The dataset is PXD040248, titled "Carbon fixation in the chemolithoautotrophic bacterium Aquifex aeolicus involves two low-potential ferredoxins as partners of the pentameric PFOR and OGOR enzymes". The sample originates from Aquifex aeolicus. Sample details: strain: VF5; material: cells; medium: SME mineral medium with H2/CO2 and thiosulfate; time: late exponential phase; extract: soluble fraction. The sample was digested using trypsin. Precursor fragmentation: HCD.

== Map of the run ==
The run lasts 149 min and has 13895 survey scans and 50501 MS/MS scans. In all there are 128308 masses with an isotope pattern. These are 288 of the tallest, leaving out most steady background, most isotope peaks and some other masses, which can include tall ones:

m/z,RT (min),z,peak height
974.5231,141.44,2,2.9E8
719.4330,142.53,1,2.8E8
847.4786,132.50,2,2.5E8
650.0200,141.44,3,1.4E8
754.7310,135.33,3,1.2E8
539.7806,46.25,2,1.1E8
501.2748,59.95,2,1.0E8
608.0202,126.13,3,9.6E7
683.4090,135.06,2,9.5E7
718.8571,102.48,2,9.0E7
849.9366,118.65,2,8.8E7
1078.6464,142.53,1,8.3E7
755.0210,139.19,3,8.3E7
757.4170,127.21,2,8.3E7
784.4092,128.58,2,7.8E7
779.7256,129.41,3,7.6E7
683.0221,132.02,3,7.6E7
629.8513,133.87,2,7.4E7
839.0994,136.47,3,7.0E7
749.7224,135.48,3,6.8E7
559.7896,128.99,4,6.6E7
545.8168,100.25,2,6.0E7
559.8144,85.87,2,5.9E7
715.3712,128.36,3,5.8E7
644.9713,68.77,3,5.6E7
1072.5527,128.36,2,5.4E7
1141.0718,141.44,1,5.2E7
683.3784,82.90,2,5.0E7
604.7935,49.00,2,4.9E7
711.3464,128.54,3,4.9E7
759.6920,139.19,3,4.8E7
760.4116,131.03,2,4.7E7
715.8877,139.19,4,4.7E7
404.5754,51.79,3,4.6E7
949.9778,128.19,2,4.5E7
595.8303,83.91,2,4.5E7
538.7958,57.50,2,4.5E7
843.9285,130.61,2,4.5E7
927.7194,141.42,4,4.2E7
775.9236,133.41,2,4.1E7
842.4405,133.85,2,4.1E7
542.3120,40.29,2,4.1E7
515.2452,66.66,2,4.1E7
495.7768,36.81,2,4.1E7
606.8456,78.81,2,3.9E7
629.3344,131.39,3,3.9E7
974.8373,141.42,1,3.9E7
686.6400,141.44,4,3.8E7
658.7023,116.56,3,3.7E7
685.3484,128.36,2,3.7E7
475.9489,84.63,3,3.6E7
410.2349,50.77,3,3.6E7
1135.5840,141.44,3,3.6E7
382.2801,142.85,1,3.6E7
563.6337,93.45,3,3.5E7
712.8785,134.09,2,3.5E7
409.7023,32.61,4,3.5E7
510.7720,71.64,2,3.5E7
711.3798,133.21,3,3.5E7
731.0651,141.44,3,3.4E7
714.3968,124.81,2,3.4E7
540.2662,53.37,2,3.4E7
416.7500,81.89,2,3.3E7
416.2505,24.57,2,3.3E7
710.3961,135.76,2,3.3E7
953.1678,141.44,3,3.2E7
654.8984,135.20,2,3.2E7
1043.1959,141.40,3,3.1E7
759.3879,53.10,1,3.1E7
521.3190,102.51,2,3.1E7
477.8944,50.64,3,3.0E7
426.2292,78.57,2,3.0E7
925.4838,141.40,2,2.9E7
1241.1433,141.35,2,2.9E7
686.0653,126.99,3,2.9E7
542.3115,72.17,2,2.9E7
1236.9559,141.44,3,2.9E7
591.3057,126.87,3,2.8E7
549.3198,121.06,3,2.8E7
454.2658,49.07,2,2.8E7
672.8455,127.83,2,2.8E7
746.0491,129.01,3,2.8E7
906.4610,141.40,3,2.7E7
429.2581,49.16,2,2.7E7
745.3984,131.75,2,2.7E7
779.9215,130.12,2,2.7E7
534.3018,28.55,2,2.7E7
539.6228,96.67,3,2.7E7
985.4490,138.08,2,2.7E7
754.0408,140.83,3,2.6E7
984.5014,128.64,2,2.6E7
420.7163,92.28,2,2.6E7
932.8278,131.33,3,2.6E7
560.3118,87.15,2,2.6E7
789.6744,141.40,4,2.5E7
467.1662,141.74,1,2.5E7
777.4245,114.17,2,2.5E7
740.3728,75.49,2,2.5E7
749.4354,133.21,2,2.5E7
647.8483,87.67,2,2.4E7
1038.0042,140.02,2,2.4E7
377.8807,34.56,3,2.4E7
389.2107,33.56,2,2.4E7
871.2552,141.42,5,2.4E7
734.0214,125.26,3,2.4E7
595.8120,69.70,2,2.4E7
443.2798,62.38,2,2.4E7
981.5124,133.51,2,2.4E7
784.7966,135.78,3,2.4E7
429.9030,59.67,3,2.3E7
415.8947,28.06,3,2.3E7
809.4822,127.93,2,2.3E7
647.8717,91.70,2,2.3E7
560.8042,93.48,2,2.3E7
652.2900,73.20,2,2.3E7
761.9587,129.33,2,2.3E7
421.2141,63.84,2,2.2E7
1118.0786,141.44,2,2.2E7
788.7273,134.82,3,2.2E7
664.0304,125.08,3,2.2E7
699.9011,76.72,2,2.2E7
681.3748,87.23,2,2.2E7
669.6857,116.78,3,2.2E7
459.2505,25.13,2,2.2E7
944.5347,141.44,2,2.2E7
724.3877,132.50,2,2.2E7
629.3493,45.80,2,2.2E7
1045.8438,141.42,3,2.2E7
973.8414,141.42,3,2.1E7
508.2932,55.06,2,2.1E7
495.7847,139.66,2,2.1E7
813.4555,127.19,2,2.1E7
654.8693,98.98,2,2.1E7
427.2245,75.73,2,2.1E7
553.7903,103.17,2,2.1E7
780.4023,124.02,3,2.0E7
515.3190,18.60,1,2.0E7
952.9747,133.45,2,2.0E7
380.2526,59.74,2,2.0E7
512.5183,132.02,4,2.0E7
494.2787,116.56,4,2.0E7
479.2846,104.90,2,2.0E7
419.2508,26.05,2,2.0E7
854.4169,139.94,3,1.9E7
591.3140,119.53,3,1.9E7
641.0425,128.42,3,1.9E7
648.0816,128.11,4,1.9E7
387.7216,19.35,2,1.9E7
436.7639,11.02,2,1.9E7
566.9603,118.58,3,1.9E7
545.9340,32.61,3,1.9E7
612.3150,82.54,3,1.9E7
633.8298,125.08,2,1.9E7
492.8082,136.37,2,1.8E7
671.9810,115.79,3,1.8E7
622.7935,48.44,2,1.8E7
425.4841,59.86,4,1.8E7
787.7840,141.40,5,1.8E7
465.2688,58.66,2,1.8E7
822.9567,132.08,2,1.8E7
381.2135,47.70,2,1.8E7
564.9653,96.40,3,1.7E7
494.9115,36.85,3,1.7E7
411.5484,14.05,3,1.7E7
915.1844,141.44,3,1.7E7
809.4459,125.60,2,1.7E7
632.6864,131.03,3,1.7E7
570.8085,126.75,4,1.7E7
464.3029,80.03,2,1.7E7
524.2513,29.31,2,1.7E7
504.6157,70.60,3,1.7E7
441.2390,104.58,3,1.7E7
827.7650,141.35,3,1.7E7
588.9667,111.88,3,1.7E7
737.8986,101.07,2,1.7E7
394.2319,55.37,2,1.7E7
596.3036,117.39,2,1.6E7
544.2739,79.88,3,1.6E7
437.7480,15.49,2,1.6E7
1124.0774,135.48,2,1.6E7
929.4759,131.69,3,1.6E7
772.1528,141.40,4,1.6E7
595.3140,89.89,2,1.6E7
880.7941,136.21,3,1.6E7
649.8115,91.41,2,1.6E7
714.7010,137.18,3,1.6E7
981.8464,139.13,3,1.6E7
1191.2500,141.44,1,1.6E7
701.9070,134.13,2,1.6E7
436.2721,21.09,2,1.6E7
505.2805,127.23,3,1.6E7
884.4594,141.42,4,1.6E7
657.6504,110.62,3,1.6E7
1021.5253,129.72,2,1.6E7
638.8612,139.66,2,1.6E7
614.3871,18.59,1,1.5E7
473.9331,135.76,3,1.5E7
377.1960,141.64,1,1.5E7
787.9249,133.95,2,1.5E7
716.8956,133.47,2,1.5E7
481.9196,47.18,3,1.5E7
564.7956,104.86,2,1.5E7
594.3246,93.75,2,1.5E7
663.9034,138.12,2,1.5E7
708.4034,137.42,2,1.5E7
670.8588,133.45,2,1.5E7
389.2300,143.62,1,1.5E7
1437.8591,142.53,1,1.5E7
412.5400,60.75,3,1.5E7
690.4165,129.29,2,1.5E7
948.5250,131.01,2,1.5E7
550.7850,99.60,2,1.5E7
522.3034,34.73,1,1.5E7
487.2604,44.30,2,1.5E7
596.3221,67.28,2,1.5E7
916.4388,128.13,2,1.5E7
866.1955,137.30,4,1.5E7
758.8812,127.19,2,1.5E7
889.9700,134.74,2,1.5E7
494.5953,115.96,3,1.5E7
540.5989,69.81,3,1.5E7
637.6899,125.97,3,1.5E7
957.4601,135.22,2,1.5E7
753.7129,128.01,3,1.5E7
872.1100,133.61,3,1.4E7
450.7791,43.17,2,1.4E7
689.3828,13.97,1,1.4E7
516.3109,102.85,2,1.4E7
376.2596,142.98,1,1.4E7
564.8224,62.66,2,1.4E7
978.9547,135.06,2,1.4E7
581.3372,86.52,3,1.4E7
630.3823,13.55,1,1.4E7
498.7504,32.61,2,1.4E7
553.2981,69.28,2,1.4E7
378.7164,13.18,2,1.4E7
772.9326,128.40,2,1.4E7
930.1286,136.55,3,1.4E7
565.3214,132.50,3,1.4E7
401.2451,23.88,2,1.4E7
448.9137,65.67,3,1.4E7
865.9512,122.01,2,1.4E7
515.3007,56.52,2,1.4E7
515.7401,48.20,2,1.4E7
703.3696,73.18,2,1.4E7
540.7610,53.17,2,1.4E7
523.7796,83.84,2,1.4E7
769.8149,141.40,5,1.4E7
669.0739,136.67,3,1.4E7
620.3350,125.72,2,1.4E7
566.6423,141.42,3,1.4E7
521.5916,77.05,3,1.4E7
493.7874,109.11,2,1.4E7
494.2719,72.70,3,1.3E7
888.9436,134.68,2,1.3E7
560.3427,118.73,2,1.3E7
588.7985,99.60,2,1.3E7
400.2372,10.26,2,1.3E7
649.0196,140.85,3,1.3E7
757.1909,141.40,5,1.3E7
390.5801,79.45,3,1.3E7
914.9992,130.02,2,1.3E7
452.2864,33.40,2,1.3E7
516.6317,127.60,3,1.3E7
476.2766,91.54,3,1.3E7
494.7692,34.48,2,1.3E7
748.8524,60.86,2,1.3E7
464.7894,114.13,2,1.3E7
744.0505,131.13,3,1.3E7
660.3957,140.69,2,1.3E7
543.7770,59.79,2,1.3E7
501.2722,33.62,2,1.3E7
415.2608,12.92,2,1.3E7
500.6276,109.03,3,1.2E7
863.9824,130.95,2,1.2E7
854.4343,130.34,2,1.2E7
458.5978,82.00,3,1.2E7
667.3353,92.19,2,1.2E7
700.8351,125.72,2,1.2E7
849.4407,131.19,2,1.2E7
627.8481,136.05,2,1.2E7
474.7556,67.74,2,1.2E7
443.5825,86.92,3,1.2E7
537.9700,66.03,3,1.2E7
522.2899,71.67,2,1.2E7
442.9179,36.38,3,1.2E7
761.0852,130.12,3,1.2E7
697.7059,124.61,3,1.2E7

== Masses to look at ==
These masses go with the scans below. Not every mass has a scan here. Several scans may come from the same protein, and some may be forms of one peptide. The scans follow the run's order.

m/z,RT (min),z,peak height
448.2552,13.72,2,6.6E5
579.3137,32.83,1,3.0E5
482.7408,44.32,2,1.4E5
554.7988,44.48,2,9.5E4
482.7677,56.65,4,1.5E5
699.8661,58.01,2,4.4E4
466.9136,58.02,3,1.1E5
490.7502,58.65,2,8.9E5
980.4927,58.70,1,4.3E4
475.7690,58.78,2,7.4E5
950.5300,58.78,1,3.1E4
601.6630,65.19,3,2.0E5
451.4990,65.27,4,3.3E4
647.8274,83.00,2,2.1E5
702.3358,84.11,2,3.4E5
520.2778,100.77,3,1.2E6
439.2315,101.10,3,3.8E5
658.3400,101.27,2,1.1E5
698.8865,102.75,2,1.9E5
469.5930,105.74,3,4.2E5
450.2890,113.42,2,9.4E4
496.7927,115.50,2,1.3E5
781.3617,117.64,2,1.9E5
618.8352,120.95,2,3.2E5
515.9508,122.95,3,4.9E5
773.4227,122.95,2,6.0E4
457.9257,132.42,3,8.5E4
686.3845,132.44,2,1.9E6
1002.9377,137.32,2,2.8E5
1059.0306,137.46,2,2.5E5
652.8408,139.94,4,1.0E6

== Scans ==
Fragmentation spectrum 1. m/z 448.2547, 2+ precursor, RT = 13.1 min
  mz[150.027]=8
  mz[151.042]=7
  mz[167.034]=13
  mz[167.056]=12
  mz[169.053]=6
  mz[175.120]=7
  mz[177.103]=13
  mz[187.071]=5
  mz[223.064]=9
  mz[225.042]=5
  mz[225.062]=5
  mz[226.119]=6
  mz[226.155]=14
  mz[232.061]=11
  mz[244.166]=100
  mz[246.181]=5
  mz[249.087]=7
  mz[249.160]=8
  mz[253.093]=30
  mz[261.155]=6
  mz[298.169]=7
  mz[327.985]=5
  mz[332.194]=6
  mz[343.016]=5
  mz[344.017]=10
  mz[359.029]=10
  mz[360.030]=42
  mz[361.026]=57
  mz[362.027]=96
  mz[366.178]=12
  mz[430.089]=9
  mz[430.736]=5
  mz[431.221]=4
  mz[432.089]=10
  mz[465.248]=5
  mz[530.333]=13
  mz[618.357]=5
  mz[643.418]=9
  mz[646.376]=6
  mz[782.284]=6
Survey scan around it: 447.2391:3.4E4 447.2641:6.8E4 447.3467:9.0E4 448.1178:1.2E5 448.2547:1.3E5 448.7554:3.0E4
Best hit: DHIVVANK, very likely
Source protein: tRNA modification GTPase MnmE (mnmE, O67030)
Assignments:
m/z 253.09: b2
m/z 261.16: y2
m/z 332.19: y3
m/z 366.18: b3
m/z 465.25: b4
m/z 530.33: y5
m/z 643.42: y6

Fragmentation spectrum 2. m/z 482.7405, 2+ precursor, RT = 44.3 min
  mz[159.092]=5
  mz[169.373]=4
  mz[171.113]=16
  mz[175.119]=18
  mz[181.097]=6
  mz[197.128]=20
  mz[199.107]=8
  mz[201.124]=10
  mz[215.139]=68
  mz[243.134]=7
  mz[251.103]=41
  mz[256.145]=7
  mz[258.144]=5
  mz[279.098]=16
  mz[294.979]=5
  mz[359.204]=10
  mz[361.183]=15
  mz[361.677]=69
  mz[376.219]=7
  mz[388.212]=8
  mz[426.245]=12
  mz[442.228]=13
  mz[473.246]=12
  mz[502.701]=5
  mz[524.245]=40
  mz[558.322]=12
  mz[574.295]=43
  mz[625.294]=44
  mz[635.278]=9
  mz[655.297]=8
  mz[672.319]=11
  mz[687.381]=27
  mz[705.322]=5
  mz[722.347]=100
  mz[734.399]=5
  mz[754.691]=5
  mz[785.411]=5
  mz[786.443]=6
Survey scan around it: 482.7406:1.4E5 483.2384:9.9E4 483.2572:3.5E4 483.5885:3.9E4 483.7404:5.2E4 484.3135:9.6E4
Best hit: EIPTYGER, near certain
Source protein: Recombination protein RecR (recR, O67455)
Assignments:
m/z 171.11: internal PT-CO
m/z 175.12: y1
m/z 181.10: internal PT-H2O
m/z 199.11: internal PT
m/z 215.14: a2
m/z 243.13: b2
m/z 361.18: y3
m/z 361.68: y6²⁺
m/z 524.25: y4
m/z 625.29: y5
m/z 705.32: y6-NH3
m/z 722.35: y6

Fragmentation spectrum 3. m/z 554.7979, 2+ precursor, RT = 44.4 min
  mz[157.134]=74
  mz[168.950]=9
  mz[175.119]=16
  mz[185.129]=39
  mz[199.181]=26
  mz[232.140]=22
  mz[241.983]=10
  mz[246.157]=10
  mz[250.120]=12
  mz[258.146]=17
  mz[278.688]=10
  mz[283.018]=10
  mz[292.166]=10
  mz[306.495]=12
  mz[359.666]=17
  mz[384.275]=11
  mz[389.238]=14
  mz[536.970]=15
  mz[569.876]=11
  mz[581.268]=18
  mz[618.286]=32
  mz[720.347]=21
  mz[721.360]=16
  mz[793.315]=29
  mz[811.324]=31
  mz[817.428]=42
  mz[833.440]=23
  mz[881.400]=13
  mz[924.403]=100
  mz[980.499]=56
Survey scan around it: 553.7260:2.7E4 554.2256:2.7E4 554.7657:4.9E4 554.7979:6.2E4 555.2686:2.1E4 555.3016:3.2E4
Best hit: KYGEIEIEK, near certain
Source protein: NADPH-dependent 7-cyano-7-deazaguanine reductase (queF, O67073)
Assignments:
m/z 258.15: y2-H2O
m/z 292.17: b2
m/z 389.24: y3
m/z 720.35: b6
m/z 817.43: y7
m/z 833.44: b7
m/z 980.50: y8

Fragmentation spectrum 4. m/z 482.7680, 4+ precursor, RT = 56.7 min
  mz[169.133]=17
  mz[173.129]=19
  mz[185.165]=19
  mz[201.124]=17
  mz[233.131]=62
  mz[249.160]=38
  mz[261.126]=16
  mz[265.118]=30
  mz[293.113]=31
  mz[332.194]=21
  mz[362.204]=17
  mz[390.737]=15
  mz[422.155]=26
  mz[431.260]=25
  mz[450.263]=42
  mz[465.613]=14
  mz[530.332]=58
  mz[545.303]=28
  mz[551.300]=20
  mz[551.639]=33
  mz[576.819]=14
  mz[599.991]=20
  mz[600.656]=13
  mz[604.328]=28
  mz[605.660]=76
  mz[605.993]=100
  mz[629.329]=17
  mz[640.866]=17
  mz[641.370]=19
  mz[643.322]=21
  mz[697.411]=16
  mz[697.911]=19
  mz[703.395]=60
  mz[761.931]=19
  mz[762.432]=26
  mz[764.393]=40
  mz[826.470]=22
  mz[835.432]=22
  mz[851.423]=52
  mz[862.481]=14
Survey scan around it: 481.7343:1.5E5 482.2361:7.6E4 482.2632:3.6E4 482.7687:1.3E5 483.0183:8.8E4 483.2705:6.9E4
Best hit: IYEEIKEKDHIVVANK, near certain
Source protein: tRNA modification GTPase MnmE (mnmE, O67030)
Assignments:
m/z 249.16: a2
m/z 332.19: y3
m/z 390.74: y7²⁺
m/z 422.16: internal YEE
m/z 431.26: y4
m/z 530.33: y5
m/z 551.30: y14³⁺
m/z 551.64: y14³⁺ isotope
m/z 576.82: y10²⁺
m/z 605.66: y15³⁺
m/z 605.99: y15³⁺ isotope
m/z 640.87: y11²⁺
m/z 641.37: y11²⁺ isotope
m/z 643.32: b10²⁺
m/z 697.41: y12²⁺
m/z 697.91: y12²⁺ isotope
m/z 761.93: y13²⁺
m/z 762.43: y13²⁺ isotope
m/z 826.47: y14²⁺

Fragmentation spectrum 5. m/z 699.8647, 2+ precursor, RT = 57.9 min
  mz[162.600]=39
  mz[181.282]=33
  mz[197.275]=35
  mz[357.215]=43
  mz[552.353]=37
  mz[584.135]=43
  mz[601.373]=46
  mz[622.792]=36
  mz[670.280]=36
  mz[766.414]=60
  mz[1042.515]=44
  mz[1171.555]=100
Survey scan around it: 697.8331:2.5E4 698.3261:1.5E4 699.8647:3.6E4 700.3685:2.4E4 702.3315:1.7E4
Best hit: VKEFEAATNVYK, very likely
Source protein: Uncharacterized protein aq_2088 (aq_2088, O67861)
Assignments:
m/z 357.22: b3
m/z 766.41: y7
m/z 1042.52: y9
m/z 1171.56: y10

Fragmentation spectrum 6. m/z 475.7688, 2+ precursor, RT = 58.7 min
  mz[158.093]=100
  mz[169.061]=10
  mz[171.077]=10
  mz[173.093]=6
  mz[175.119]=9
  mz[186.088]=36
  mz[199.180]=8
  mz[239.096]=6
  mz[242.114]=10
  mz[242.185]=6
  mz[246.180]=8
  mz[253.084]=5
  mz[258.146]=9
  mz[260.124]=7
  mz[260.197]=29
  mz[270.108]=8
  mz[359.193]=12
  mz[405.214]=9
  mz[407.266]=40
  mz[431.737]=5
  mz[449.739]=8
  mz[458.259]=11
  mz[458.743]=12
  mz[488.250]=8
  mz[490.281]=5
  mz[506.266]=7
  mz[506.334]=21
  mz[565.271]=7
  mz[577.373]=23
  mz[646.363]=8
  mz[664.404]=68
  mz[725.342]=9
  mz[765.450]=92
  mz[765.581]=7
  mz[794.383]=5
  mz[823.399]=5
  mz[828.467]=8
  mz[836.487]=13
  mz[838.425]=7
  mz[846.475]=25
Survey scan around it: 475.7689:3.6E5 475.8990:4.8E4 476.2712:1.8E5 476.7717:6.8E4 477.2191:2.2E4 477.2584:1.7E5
Best hit: NATSAVFLK, near certain
Source protein: Uncharacterized protein (aq_966, O67096)
Assignments:
m/z 158.09: a2
m/z 169.06: b2-NH3
m/z 173.09: internal AT
m/z 186.09: b2
m/z 242.11: internal ATS-H2O
m/z 242.19: y2-H2O
m/z 258.15: internal SAV
m/z 260.12: internal ATS
m/z 260.20: y2
m/z 270.11: b3-NH3
m/z 359.19: internal TSAV
m/z 405.21: internal SAVF
m/z 407.27: y3
m/z 506.33: y4
m/z 577.37: y5
m/z 664.40: y6
m/z 765.45: y7
m/z 836.49: y8

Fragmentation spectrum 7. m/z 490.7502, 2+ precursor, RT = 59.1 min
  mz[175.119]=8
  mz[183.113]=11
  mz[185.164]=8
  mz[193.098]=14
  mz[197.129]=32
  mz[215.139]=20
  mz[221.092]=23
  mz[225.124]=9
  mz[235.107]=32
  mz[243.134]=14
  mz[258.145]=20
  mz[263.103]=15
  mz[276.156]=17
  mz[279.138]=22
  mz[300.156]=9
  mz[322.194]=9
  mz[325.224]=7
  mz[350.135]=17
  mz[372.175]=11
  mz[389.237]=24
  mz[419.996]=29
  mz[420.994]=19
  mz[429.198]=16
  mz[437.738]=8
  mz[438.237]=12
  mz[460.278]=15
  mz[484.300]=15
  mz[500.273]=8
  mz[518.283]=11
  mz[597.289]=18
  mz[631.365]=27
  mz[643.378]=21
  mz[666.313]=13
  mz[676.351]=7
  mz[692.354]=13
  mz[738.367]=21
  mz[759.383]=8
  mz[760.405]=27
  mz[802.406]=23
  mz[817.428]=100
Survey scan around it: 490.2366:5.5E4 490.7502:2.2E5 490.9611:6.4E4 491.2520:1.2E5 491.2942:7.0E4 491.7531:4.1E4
Best hit: YGEIEIEK, near certain
Source protein: NADPH-dependent 7-cyano-7-deazaguanine reductase (queF, O67073)
Assignments:
m/z 193.10: a2
m/z 221.09: b2
m/z 258.15: y2-H2O
m/z 276.16: y2
m/z 300.16: internal GEI
m/z 350.14: b3
m/z 372.18: internal EIE
m/z 389.24: y3
m/z 429.20: internal GEIE
m/z 500.27: y4-H2O
m/z 518.28: y4
m/z 631.37: y5
m/z 760.41: y6
m/z 817.43: y7

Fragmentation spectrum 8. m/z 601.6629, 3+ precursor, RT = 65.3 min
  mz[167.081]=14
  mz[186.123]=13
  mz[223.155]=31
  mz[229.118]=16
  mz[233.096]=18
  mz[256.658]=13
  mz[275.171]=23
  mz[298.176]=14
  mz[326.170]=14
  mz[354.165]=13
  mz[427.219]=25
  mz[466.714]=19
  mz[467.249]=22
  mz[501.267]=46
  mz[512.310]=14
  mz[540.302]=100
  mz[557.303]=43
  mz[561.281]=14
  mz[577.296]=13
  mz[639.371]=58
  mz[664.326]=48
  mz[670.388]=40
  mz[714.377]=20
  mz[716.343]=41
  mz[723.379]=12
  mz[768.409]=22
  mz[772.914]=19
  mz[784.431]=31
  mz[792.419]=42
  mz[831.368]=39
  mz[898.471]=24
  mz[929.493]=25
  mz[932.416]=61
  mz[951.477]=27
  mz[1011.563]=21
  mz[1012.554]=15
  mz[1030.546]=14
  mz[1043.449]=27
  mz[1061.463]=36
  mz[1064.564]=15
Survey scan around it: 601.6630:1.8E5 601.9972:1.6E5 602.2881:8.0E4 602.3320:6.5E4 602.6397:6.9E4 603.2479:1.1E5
Best hit: RVETALNNLKYPEGAK, near certain
Source protein: Uncharacterized protein aq_2088 (aq_2088, O67861)
Assignments:
m/z 275.17: y3
m/z 501.27: y5
m/z 557.30: b5
m/z 664.33: y6
m/z 670.39: b6
m/z 784.43: b7
m/z 792.42: y7
m/z 898.47: b8
m/z 1011.56: b9

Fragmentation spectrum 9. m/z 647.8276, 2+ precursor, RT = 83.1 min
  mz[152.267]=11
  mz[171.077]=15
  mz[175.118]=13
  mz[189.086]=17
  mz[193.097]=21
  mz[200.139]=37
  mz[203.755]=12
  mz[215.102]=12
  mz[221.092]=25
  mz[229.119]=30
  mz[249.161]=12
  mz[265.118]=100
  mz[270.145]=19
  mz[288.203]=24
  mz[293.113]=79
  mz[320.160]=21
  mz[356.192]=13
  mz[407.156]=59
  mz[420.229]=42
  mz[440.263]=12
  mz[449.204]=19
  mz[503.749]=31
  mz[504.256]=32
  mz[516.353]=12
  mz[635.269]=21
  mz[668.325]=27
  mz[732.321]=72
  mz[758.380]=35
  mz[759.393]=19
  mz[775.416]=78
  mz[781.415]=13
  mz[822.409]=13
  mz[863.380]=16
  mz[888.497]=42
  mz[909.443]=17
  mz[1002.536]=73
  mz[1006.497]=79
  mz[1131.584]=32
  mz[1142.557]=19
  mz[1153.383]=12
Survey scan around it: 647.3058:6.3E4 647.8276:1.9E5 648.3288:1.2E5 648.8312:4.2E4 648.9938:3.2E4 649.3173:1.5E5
Best hit: YENIQNLC(+57.02)LK, near certain
Source protein: AAA domain-containing protein (aq_1404, O67404)
Assignments:
m/z 265.12: a2
m/z 293.11: b2
m/z 356.19: internal NIQ
m/z 407.16: b3
m/z 420.23: y3
m/z 758.38: y6-NH3
m/z 775.42: y6
m/z 888.50: y7
m/z 1002.54: y8
m/z 1131.58: y9

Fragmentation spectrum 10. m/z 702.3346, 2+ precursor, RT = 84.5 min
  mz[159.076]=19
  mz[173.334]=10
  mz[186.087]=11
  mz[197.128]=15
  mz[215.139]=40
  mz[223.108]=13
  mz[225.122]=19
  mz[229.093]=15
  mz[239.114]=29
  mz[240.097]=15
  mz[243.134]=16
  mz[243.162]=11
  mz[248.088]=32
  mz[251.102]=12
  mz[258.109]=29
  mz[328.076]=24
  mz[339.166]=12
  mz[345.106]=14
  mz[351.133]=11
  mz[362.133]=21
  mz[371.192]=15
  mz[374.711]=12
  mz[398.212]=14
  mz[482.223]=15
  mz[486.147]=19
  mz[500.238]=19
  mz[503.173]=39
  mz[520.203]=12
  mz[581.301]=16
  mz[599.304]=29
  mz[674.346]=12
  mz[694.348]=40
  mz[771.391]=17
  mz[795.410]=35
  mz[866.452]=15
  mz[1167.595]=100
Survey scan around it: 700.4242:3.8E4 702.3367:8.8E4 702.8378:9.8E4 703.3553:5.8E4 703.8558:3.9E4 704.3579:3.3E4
Best hit: unidentified

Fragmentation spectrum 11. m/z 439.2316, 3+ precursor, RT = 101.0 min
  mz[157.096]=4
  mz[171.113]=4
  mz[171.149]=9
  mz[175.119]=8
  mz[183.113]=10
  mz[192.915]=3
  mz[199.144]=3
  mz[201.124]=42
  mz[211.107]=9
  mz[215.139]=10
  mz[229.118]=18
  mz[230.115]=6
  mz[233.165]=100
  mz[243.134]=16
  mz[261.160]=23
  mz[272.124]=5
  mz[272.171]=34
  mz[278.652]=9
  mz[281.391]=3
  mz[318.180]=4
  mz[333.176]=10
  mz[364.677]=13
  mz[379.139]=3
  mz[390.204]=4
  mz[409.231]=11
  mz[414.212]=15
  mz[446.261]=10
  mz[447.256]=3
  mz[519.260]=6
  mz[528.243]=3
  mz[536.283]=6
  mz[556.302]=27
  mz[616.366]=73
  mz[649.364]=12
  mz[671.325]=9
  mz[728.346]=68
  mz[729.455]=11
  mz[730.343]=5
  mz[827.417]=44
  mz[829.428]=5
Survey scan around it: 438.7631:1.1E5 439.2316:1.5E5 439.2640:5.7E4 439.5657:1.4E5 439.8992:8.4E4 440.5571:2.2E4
Best hit: FLEVVGDFHPR, near certain
Source protein: NADPH-dependent 7-cyano-7-deazaguanine reductase (queF, O67073)
Assignments:
m/z 157.10: internal VG
m/z 171.15: internal VV-CO
m/z 175.12: y1
m/z 199.14: internal VV
m/z 201.12: internal EV-CO
m/z 211.11: internal EV-H2O
m/z 215.14: internal LE-CO
m/z 229.12: internal EV
m/z 233.17: a2
m/z 243.13: internal LE
m/z 261.16: b2
m/z 272.12: internal VGD
m/z 272.17: y2
m/z 278.65: y4²⁺
m/z 364.68: y6²⁺
m/z 390.20: b3
m/z 409.23: y3
m/z 414.21: y7²⁺
m/z 519.26: y9-H2O²⁺
m/z 556.30: y4
m/z 671.33: y5
m/z 728.35: y6
m/z 827.42: y7
Likely co-fragmented peptide: FLGILGEK, 2+, precursor 438.76. Ions: b3 318.18, y3 333.18, y4 446.26, y6 616.37, y7 729.46

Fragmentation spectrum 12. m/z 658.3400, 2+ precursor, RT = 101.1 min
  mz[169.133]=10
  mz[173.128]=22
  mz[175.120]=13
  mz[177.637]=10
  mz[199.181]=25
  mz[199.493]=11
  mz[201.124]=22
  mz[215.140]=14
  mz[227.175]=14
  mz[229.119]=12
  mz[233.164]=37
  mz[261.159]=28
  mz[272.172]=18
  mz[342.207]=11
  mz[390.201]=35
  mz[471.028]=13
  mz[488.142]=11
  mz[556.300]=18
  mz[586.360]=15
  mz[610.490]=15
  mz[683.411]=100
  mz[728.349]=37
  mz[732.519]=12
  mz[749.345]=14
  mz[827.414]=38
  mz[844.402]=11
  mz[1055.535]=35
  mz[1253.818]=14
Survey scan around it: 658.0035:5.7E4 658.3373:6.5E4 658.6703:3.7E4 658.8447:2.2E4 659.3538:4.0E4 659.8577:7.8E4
Same neutral mass as scan 11, at another charge and at about the same time. Shared peaks include scan 11's b2, b3, y1, y2, y4, y6 and y7.
Best hit: FLEVVGDFHPR, very likely
Source protein: NADPH-dependent 7-cyano-7-deazaguanine reductase (queF, O67073)
Assignments:
m/z 175.12: y1
m/z 201.12: internal EV-CO
m/z 229.12: internal EV
m/z 233.16: a2
m/z 261.16: b2
m/z 272.17: y2
m/z 390.20: b3
m/z 556.30: y4
m/z 728.35: y6
m/z 827.41: y7
m/z 1055.54: y9

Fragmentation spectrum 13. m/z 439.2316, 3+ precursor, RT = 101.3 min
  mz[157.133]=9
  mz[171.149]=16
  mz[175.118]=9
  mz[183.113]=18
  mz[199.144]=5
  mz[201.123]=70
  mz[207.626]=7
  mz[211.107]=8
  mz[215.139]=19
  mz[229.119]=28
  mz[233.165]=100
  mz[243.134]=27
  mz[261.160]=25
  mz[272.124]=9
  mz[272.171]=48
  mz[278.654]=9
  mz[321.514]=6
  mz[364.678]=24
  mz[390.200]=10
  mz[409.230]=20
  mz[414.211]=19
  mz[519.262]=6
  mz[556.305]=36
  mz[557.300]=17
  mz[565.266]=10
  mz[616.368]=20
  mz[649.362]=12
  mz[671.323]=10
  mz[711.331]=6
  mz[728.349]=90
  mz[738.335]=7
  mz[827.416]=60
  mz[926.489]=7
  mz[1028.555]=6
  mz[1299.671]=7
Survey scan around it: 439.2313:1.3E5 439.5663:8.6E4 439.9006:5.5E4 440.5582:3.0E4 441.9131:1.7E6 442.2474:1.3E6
The same precursor as scan 11 and at about the same time. Recurring here: that scan's y3, y4, y4²⁺, y5, y6, y6²⁺, y7 and y7²⁺.
Best hit: FLEVVGDFHPR, near certain
Source protein: NADPH-dependent 7-cyano-7-deazaguanine reductase (queF, O67073)
Assignments:
m/z 171.15: internal VV-CO
m/z 175.12: y1
m/z 199.14: internal VV
m/z 201.12: internal EV-CO
m/z 211.11: internal EV-H2O
m/z 215.14: internal LE-CO
m/z 229.12: internal EV
m/z 233.17: a2
m/z 243.13: internal LE
m/z 261.16: b2
m/z 272.12: internal VGD
m/z 272.17: y2
m/z 278.65: y4²⁺
m/z 364.68: y6²⁺
m/z 390.20: b3
m/z 409.23: y3
m/z 414.21: y7²⁺
m/z 519.26: y9-H2O²⁺
m/z 556.31: y4
m/z 671.32: y5
m/z 711.33: y6-NH3
m/z 728.35: y6
m/z 827.42: y7
m/z 926.49: y8

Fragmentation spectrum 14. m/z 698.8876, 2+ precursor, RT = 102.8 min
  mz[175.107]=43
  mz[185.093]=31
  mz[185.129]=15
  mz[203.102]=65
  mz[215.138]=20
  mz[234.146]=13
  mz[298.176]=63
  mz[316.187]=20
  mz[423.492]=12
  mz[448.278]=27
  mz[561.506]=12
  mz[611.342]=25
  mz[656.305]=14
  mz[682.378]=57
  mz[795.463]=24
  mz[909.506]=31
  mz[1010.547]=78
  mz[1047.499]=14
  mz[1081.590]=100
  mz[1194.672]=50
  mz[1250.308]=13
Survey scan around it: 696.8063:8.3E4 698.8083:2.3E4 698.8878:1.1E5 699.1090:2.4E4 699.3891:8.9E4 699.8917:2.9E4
Best hit: TTIATNLAYTLSK, near certain
Source protein: AAA domain-containing protein (aq_1404, O67404)
Assignments:
m/z 175.11: a2
m/z 185.09: b2-H2O
m/z 185.13: internal IA
m/z 203.10: b2
m/z 215.14: internal TI
m/z 234.15: y2
m/z 298.18: b3-H2O
m/z 316.19: b3
m/z 448.28: y4
m/z 611.34: y5
m/z 682.38: y6
m/z 795.46: y7
m/z 909.51: y8
m/z 1010.55: y9
m/z 1081.59: y10
m/z 1194.67: y11

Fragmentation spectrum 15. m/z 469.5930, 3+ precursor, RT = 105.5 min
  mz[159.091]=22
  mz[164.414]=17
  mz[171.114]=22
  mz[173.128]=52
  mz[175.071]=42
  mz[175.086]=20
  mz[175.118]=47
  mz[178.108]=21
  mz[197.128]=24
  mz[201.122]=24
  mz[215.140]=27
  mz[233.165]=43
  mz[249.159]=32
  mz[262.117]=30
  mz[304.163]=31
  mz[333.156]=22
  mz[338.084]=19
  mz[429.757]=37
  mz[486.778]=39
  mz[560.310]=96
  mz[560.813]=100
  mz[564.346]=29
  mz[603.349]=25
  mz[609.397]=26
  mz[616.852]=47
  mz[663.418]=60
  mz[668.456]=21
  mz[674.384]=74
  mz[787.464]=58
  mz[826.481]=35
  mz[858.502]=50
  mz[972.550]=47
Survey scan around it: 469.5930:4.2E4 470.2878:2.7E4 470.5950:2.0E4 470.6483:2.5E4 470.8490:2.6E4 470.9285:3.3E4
Best hit: SSLFNALLKEER, near certain
Source protein: tRNA modification GTPase MnmE (mnmE, O67030)
Assignments:
m/z 173.13: internal SL-CO
m/z 175.07: b2
m/z 175.12: y1
m/z 201.12: internal SL
m/z 262.12: internal FN
m/z 304.16: y2
m/z 333.16: internal FNA
m/z 429.76: y7²⁺
m/z 486.78: y8²⁺
m/z 560.31: y9²⁺
m/z 560.81: y9²⁺ isotope
m/z 616.85: y10²⁺
m/z 674.38: y5
m/z 787.46: y6
m/z 858.50: y7
m/z 972.55: y8

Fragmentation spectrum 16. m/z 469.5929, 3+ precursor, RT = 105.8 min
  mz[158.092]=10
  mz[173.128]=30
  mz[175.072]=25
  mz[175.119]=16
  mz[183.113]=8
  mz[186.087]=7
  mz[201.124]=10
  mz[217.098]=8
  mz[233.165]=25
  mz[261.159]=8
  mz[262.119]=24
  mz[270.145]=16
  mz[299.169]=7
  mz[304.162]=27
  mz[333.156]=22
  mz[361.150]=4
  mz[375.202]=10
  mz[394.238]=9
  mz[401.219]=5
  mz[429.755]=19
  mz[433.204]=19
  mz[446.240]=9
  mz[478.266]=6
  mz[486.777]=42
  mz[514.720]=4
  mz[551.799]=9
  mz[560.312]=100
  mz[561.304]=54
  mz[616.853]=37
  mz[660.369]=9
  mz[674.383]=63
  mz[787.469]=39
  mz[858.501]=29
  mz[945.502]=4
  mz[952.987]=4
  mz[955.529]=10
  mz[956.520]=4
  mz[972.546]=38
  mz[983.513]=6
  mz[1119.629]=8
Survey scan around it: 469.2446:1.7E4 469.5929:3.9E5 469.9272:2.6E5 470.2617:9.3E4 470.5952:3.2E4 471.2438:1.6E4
The same precursor as scan 15 and at about the same time. Recurring here: that scan's y5, y6, y7, y7²⁺, y8, y8²⁺, y9²⁺ and y10²⁺.
Best hit: SSLFNALLKEER, near certain
Source protein: tRNA modification GTPase MnmE (mnmE, O67030)
Assignments:
m/z 158.09: y1-NH3
m/z 173.13: internal SL-CO
m/z 175.07: b2
m/z 175.12: y1
m/z 183.11: internal SL-H2O
m/z 186.09: internal NA
m/z 201.12: internal SL
m/z 233.17: internal LF-CO
m/z 261.16: internal LF
m/z 262.12: internal FN
m/z 270.15: b3-H2O
m/z 299.17: internal NAL
m/z 304.16: y2
m/z 333.16: internal FNA
m/z 375.20: internal LFN
m/z 394.24: y6²⁺
m/z 429.76: y7²⁺
m/z 433.20: y3
m/z 446.24: internal LFNA
m/z 478.27: y8-NH3²⁺
m/z 486.78: y8²⁺
m/z 551.80: y9-NH3²⁺
m/z 560.31: y9²⁺
m/z 561.30: y4
m/z 616.85: y10²⁺
m/z 660.37: y11²⁺
m/z 674.38: y5
m/z 787.47: y6
m/z 858.50: y7
m/z 955.53: y8-NH3
m/z 972.55: y8

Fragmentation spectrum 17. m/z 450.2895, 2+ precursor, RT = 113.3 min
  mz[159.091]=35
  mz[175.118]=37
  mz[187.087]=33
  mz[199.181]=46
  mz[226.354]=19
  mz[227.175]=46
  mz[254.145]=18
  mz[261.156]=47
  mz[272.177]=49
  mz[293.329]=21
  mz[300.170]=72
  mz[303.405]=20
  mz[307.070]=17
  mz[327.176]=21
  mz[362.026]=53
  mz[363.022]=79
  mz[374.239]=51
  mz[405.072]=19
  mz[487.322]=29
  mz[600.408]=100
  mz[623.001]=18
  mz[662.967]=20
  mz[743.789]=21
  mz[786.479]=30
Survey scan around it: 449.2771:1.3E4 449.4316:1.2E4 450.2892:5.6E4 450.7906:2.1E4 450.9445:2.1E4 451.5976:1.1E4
Best hit: LWLIINK, near certain
Source protein: AAA domain-containing protein (aq_1404, O67404)
Assignments:
m/z 159.09: immonium W
m/z 199.18: internal LI-CO
m/z 227.18: internal LI
m/z 261.16: y2
m/z 272.18: a2
m/z 300.17: b2
m/z 374.24: y3
m/z 487.32: y4
m/z 600.41: y5
m/z 786.48: y6

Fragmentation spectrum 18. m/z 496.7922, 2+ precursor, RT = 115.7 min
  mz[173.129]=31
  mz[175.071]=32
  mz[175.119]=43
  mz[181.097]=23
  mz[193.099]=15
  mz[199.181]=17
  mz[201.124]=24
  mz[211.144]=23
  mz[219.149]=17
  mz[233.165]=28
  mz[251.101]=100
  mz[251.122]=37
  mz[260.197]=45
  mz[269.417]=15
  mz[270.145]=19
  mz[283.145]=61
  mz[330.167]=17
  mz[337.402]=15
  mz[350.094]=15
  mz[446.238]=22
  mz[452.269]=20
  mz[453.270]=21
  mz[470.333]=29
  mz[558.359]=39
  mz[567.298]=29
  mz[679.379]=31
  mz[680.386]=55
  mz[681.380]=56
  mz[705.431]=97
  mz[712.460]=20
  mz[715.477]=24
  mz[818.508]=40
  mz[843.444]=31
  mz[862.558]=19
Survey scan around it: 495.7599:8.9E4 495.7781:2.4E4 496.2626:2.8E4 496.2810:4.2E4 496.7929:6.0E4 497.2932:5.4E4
Relative to scan 16, the neutral mass is about 414.19 Da lighter. Shared peaks include that scan's b2. Shifted by that mass, divided by the ion's charge: that scan's y5 to 260.20 (y2 here), y8 to 558.36 (y5 here), y11²⁺ to 453.27 (y8²⁺ here).
Best hit: SSLFNALLK, near certain
Source protein: tRNA modification GTPase MnmE (mnmE, O67030)
Assignments:
m/z 175.07: b2
m/z 260.20: y2
m/z 270.15: b3-H2O
m/z 446.24: internal LFNA
m/z 453.27: y8²⁺
m/z 558.36: y5
m/z 705.43: y6
m/z 818.51: y7

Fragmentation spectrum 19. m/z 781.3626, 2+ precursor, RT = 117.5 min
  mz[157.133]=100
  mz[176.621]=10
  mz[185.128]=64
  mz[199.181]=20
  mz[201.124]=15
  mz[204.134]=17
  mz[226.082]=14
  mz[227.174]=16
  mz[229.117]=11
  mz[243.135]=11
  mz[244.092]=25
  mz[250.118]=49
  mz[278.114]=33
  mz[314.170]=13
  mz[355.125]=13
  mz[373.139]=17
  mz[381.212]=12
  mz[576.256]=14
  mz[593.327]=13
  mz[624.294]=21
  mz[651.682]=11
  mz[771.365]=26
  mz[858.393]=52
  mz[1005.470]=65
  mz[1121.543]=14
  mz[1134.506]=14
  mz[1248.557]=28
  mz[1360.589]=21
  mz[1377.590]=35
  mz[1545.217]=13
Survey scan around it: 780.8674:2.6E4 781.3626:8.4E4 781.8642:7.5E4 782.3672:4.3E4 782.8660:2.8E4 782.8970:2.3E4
Best hit: AIENEFSFNESFK, near certain
Source protein: AAA domain-containing protein (aq_1404, O67404)
Assignments:
m/z 157.13: a2
m/z 185.13: b2
m/z 226.08: internal EN-H2O
m/z 243.14: internal IE
m/z 244.09: internal EN
m/z 314.17: b3
m/z 381.21: y3
m/z 624.29: y5
m/z 771.37: y6
m/z 858.39: y7
m/z 1005.47: y8
m/z 1134.51: y9
m/z 1248.56: y10
m/z 1377.59: y11

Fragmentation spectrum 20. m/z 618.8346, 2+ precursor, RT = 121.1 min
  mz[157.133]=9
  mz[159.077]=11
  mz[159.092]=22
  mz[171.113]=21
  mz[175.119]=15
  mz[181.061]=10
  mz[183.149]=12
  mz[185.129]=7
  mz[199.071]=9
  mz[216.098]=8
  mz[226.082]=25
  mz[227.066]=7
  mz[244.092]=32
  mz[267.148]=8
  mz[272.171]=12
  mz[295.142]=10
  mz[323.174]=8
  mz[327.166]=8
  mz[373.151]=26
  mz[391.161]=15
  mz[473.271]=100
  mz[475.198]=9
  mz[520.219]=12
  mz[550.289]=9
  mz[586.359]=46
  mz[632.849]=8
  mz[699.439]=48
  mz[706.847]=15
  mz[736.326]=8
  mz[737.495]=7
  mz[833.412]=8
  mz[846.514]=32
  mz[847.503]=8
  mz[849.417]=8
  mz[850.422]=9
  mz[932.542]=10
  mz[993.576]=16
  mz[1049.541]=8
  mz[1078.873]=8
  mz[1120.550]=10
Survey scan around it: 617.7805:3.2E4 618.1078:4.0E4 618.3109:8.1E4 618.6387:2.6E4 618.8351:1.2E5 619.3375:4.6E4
Best hit: ENFFIIPTGAK, near certain
Source protein: AAA domain-containing protein (aq_1404, O67404)
Assignments:
m/z 159.08: internal TG
m/z 216.10: a2
m/z 226.08: b2-H2O
m/z 227.07: b2-NH3
m/z 244.09: b2
m/z 267.15: internal FF-CO
m/z 295.14: internal FF
m/z 327.17: internal PTGA
m/z 373.15: b3-H2O
m/z 391.16: b3
m/z 473.27: y5
m/z 520.22: b4-H2O
m/z 586.36: y6
m/z 699.44: y7
m/z 846.51: y8
m/z 993.58: y9

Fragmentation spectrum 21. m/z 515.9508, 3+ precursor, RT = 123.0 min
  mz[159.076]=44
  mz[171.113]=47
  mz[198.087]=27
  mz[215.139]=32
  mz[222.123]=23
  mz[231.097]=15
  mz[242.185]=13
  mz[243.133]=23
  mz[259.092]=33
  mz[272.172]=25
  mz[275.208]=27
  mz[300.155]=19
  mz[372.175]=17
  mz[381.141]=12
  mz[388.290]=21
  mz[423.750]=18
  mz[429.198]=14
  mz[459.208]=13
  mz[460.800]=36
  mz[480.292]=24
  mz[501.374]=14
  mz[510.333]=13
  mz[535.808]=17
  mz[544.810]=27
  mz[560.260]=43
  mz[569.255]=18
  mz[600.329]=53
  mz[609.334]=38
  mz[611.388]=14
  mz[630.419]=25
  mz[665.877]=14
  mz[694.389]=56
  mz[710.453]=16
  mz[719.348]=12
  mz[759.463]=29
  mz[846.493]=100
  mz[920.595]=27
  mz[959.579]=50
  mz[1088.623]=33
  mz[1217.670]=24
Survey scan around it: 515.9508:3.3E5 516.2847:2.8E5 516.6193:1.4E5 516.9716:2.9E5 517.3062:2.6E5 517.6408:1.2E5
Best hit: GTGLEELSEEILKK, near certain
Source protein: tRNA modification GTPase MnmE (mnmE, O67030)
Assignments:
m/z 159.08: b2
m/z 171.11: internal GL
m/z 198.09: b3-H2O
m/z 215.14: internal LE-CO
m/z 231.10: internal EE-CO
m/z 242.19: internal LK
m/z 243.13: internal LE
m/z 259.09: internal EE
m/z 275.21: y2
m/z 300.16: internal GLE
m/z 372.18: internal LEE
m/z 388.29: y3
m/z 423.75: y7²⁺
m/z 429.20: internal GLEE
m/z 459.21: internal EELS
m/z 480.29: y8²⁺
m/z 501.37: y4
m/z 535.81: y9-H2O²⁺
m/z 544.81: y9²⁺
m/z 569.26: b6-H2O
m/z 600.33: y10-H2O²⁺
m/z 609.33: y10²⁺
m/z 630.42: y5
m/z 665.88: y11²⁺
m/z 694.39: y12²⁺
m/z 759.46: y6
m/z 846.49: y7
m/z 959.58: y8
m/z 1088.62: y9
m/z 1217.67: y10

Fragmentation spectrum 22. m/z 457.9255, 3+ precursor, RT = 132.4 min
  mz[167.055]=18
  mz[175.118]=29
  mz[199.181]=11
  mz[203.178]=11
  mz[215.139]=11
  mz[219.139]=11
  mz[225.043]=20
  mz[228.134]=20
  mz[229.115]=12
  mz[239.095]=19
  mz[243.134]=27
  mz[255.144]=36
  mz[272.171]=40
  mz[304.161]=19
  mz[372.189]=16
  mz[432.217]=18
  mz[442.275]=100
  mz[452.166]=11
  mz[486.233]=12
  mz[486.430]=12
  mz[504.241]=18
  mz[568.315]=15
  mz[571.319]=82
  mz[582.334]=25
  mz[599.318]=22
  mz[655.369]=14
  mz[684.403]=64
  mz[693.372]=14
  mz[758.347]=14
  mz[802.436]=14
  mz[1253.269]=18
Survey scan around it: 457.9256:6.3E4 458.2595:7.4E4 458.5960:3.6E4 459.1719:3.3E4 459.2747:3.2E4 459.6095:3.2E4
Best hit: EFINLALEGLPR, near certain
Source protein: Uncharacterized protein (aq_966, O67096)
Assignments:
m/z 175.12: y1
m/z 215.14: internal LE-CO
m/z 228.13: internal IN
m/z 243.13: internal LE
m/z 255.14: y2-NH3
m/z 272.17: y2
m/z 372.19: b3-H2O
m/z 442.28: y4
m/z 486.23: b4-H2O
m/z 504.24: b4
m/z 571.32: y5
m/z 599.32: b5-H2O
m/z 684.40: y6

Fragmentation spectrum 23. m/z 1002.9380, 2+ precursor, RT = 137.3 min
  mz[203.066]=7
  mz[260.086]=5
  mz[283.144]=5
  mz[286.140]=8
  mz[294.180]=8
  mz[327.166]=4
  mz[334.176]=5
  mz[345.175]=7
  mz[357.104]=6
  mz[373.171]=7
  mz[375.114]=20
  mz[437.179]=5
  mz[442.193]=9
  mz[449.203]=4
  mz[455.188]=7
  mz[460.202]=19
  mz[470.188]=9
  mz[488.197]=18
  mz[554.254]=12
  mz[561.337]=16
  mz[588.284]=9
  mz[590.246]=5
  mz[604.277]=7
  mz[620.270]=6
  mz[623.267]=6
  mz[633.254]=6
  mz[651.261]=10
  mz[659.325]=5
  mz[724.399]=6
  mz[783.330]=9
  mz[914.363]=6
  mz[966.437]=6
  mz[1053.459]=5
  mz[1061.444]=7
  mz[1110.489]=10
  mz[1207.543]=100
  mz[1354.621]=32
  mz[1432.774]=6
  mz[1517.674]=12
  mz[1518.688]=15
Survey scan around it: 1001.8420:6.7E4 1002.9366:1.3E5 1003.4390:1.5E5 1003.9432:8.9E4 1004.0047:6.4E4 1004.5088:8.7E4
Best hit: DSDGLYFPGSGSYAYMFK, near certain
Source protein: Uncharacterized protein (aq_966, O67096)
Assignments:
m/z 203.07: b2
m/z 260.09: internal SDG
m/z 286.14: internal DGL
m/z 294.18: y2
m/z 334.18: internal GLY
m/z 357.10: b4-H2O
m/z 373.17: internal SDGL
m/z 375.11: b4
m/z 449.20: internal DGLY
m/z 460.20: a5
m/z 470.19: b5-H2O
m/z 488.20: b5
m/z 588.28: y4
m/z 604.28: y11²⁺
m/z 623.27: a6
m/z 633.25: b6-H2O
m/z 651.26: b6
m/z 659.33: y5
m/z 966.44: y8
m/z 1110.49: y10
m/z 1207.54: y11
m/z 1354.62: y12
m/z 1517.67: y13
m/z 1518.69: y13 isotope

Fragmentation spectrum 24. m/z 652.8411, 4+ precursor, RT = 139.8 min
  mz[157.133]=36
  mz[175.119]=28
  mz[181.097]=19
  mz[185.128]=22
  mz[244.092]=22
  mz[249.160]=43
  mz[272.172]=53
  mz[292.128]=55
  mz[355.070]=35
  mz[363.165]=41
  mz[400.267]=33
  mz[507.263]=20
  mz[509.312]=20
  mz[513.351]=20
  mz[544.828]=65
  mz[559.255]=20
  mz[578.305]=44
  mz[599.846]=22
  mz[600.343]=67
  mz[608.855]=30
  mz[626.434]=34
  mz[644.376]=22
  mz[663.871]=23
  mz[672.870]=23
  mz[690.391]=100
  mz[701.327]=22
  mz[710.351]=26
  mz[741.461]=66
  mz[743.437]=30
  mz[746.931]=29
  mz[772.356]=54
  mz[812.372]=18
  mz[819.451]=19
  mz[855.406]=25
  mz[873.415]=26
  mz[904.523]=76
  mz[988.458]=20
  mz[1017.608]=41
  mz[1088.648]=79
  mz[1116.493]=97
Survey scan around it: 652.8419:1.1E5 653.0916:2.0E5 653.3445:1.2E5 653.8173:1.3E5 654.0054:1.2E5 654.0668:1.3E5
Best hit: YISHEAATNEIYQALYDLLKPR, near certain
Source protein: NADPH-dependent 7-cyano-7-deazaguanine reductase (queF, O67073)
Assignments:
m/z 157.13: internal AL-CO
m/z 175.12: y1
m/z 185.13: internal AL
m/z 244.09: internal NE
m/z 249.16: a2
m/z 272.17: y2
m/z 292.13: internal YQ
m/z 363.17: internal YQA
m/z 400.27: y3
m/z 509.31: y8²⁺
m/z 513.35: y4
m/z 544.83: y9²⁺
m/z 599.85: y10-H2O²⁺
m/z 600.34: y10-NH3²⁺
m/z 608.86: y10²⁺
m/z 626.43: y5
m/z 690.39: y11²⁺
m/z 701.33: b6
m/z 741.46: y6
m/z 746.93: y12²⁺
m/z 772.36: b7
m/z 855.41: b8-H2O
m/z 873.42: b8
m/z 904.52: y7
m/z 1017.61: y8
m/z 1088.65: y9
m/z 1116.49: b10

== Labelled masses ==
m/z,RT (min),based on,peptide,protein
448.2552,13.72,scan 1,DHIVVANK,mnmE
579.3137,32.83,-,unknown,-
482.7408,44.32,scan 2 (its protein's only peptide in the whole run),EIPTYGER,recR (rests on one peptide)
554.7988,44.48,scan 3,KYGEIEIEK,queF
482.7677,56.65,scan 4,IYEEIKEKDHIVVANK,mnmE
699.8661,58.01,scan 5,VKEFEAATNVYK,aq_2088
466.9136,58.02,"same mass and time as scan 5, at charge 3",VKEFEAATNVYK,aq_2088
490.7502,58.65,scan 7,YGEIEIEK,queF
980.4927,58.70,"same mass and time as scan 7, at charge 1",YGEIEIEK,queF
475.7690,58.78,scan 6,NATSAVFLK,Uncharacterized protein (O67096)
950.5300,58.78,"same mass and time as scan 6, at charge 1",NATSAVFLK,Uncharacterized protein (O67096)
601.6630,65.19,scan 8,RVETALNNLKYPEGAK,aq_2088
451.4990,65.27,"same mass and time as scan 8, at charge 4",RVETALNNLKYPEGAK,aq_2088
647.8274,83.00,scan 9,YENIQNLC(+57.02)LK,AAA domain-containing protein (O67404)
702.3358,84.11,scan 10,unknown,-
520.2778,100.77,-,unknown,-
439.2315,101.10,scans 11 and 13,FLEVVGDFHPR,queF
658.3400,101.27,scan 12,FLEVVGDFHPR,queF
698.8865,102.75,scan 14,TTIATNLAYTLSK,AAA domain-containing protein (O67404)
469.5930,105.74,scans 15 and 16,SSLFNALLKEER,mnmE
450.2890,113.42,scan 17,LWLIINK,AAA domain-containing protein (O67404)
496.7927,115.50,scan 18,SSLFNALLK,mnmE
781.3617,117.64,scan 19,AIENEFSFNESFK,AAA domain-containing protein (O67404)
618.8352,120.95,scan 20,ENFFIIPTGAK,AAA domain-containing protein (O67404)
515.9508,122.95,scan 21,GTGLEELSEEILKK,mnmE
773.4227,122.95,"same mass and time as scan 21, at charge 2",GTGLEELSEEILKK,mnmE
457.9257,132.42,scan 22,EFINLALEGLPR,Uncharacterized protein (O67096)
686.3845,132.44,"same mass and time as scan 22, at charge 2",EFINLALEGLPR,Uncharacterized protein (O67096)
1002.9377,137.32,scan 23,DSDGLYFPGSGSYAYMFK,Uncharacterized protein (O67096)
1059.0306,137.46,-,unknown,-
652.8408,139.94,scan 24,YISHEAATNEIYQALYDLLKPR,queF

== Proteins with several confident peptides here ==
- Scans 1, 4, 15, 16, 18 and 21: 5 peptides of tRNA modification GTPase MnmE (mnmE, O67030). These scans cover residues 229-240, 315-330 and 355-368 of its 448 residues.
- Scans 3, 7, 11, 12, 13 and 24: 4 peptides of NADPH-dependent 7-cyano-7-deazaguanine reductase (queF, O67073). These scans cover residues 7-15 and 81-113 of its 129 residues.
- Scans 5 and 8: 2 peptides of Uncharacterized protein aq_2088 (aq_2088, O67861). These scans cover residues 107-118 and 128-143 of its 168 residues.
- Scans 6, 22 and 23: 3 peptides of Uncharacterized protein (aq_966, O67096). These scans cover residues 37-45, 60-77 and 95-106 of its 169 residues.
- Scans 9, 14, 17, 19 and 20: 5 peptides of AAA domain-containing protein (aq_1404, O67404). These scans cover residues 15-27, 73-106 and 170-176 of its 244 residues.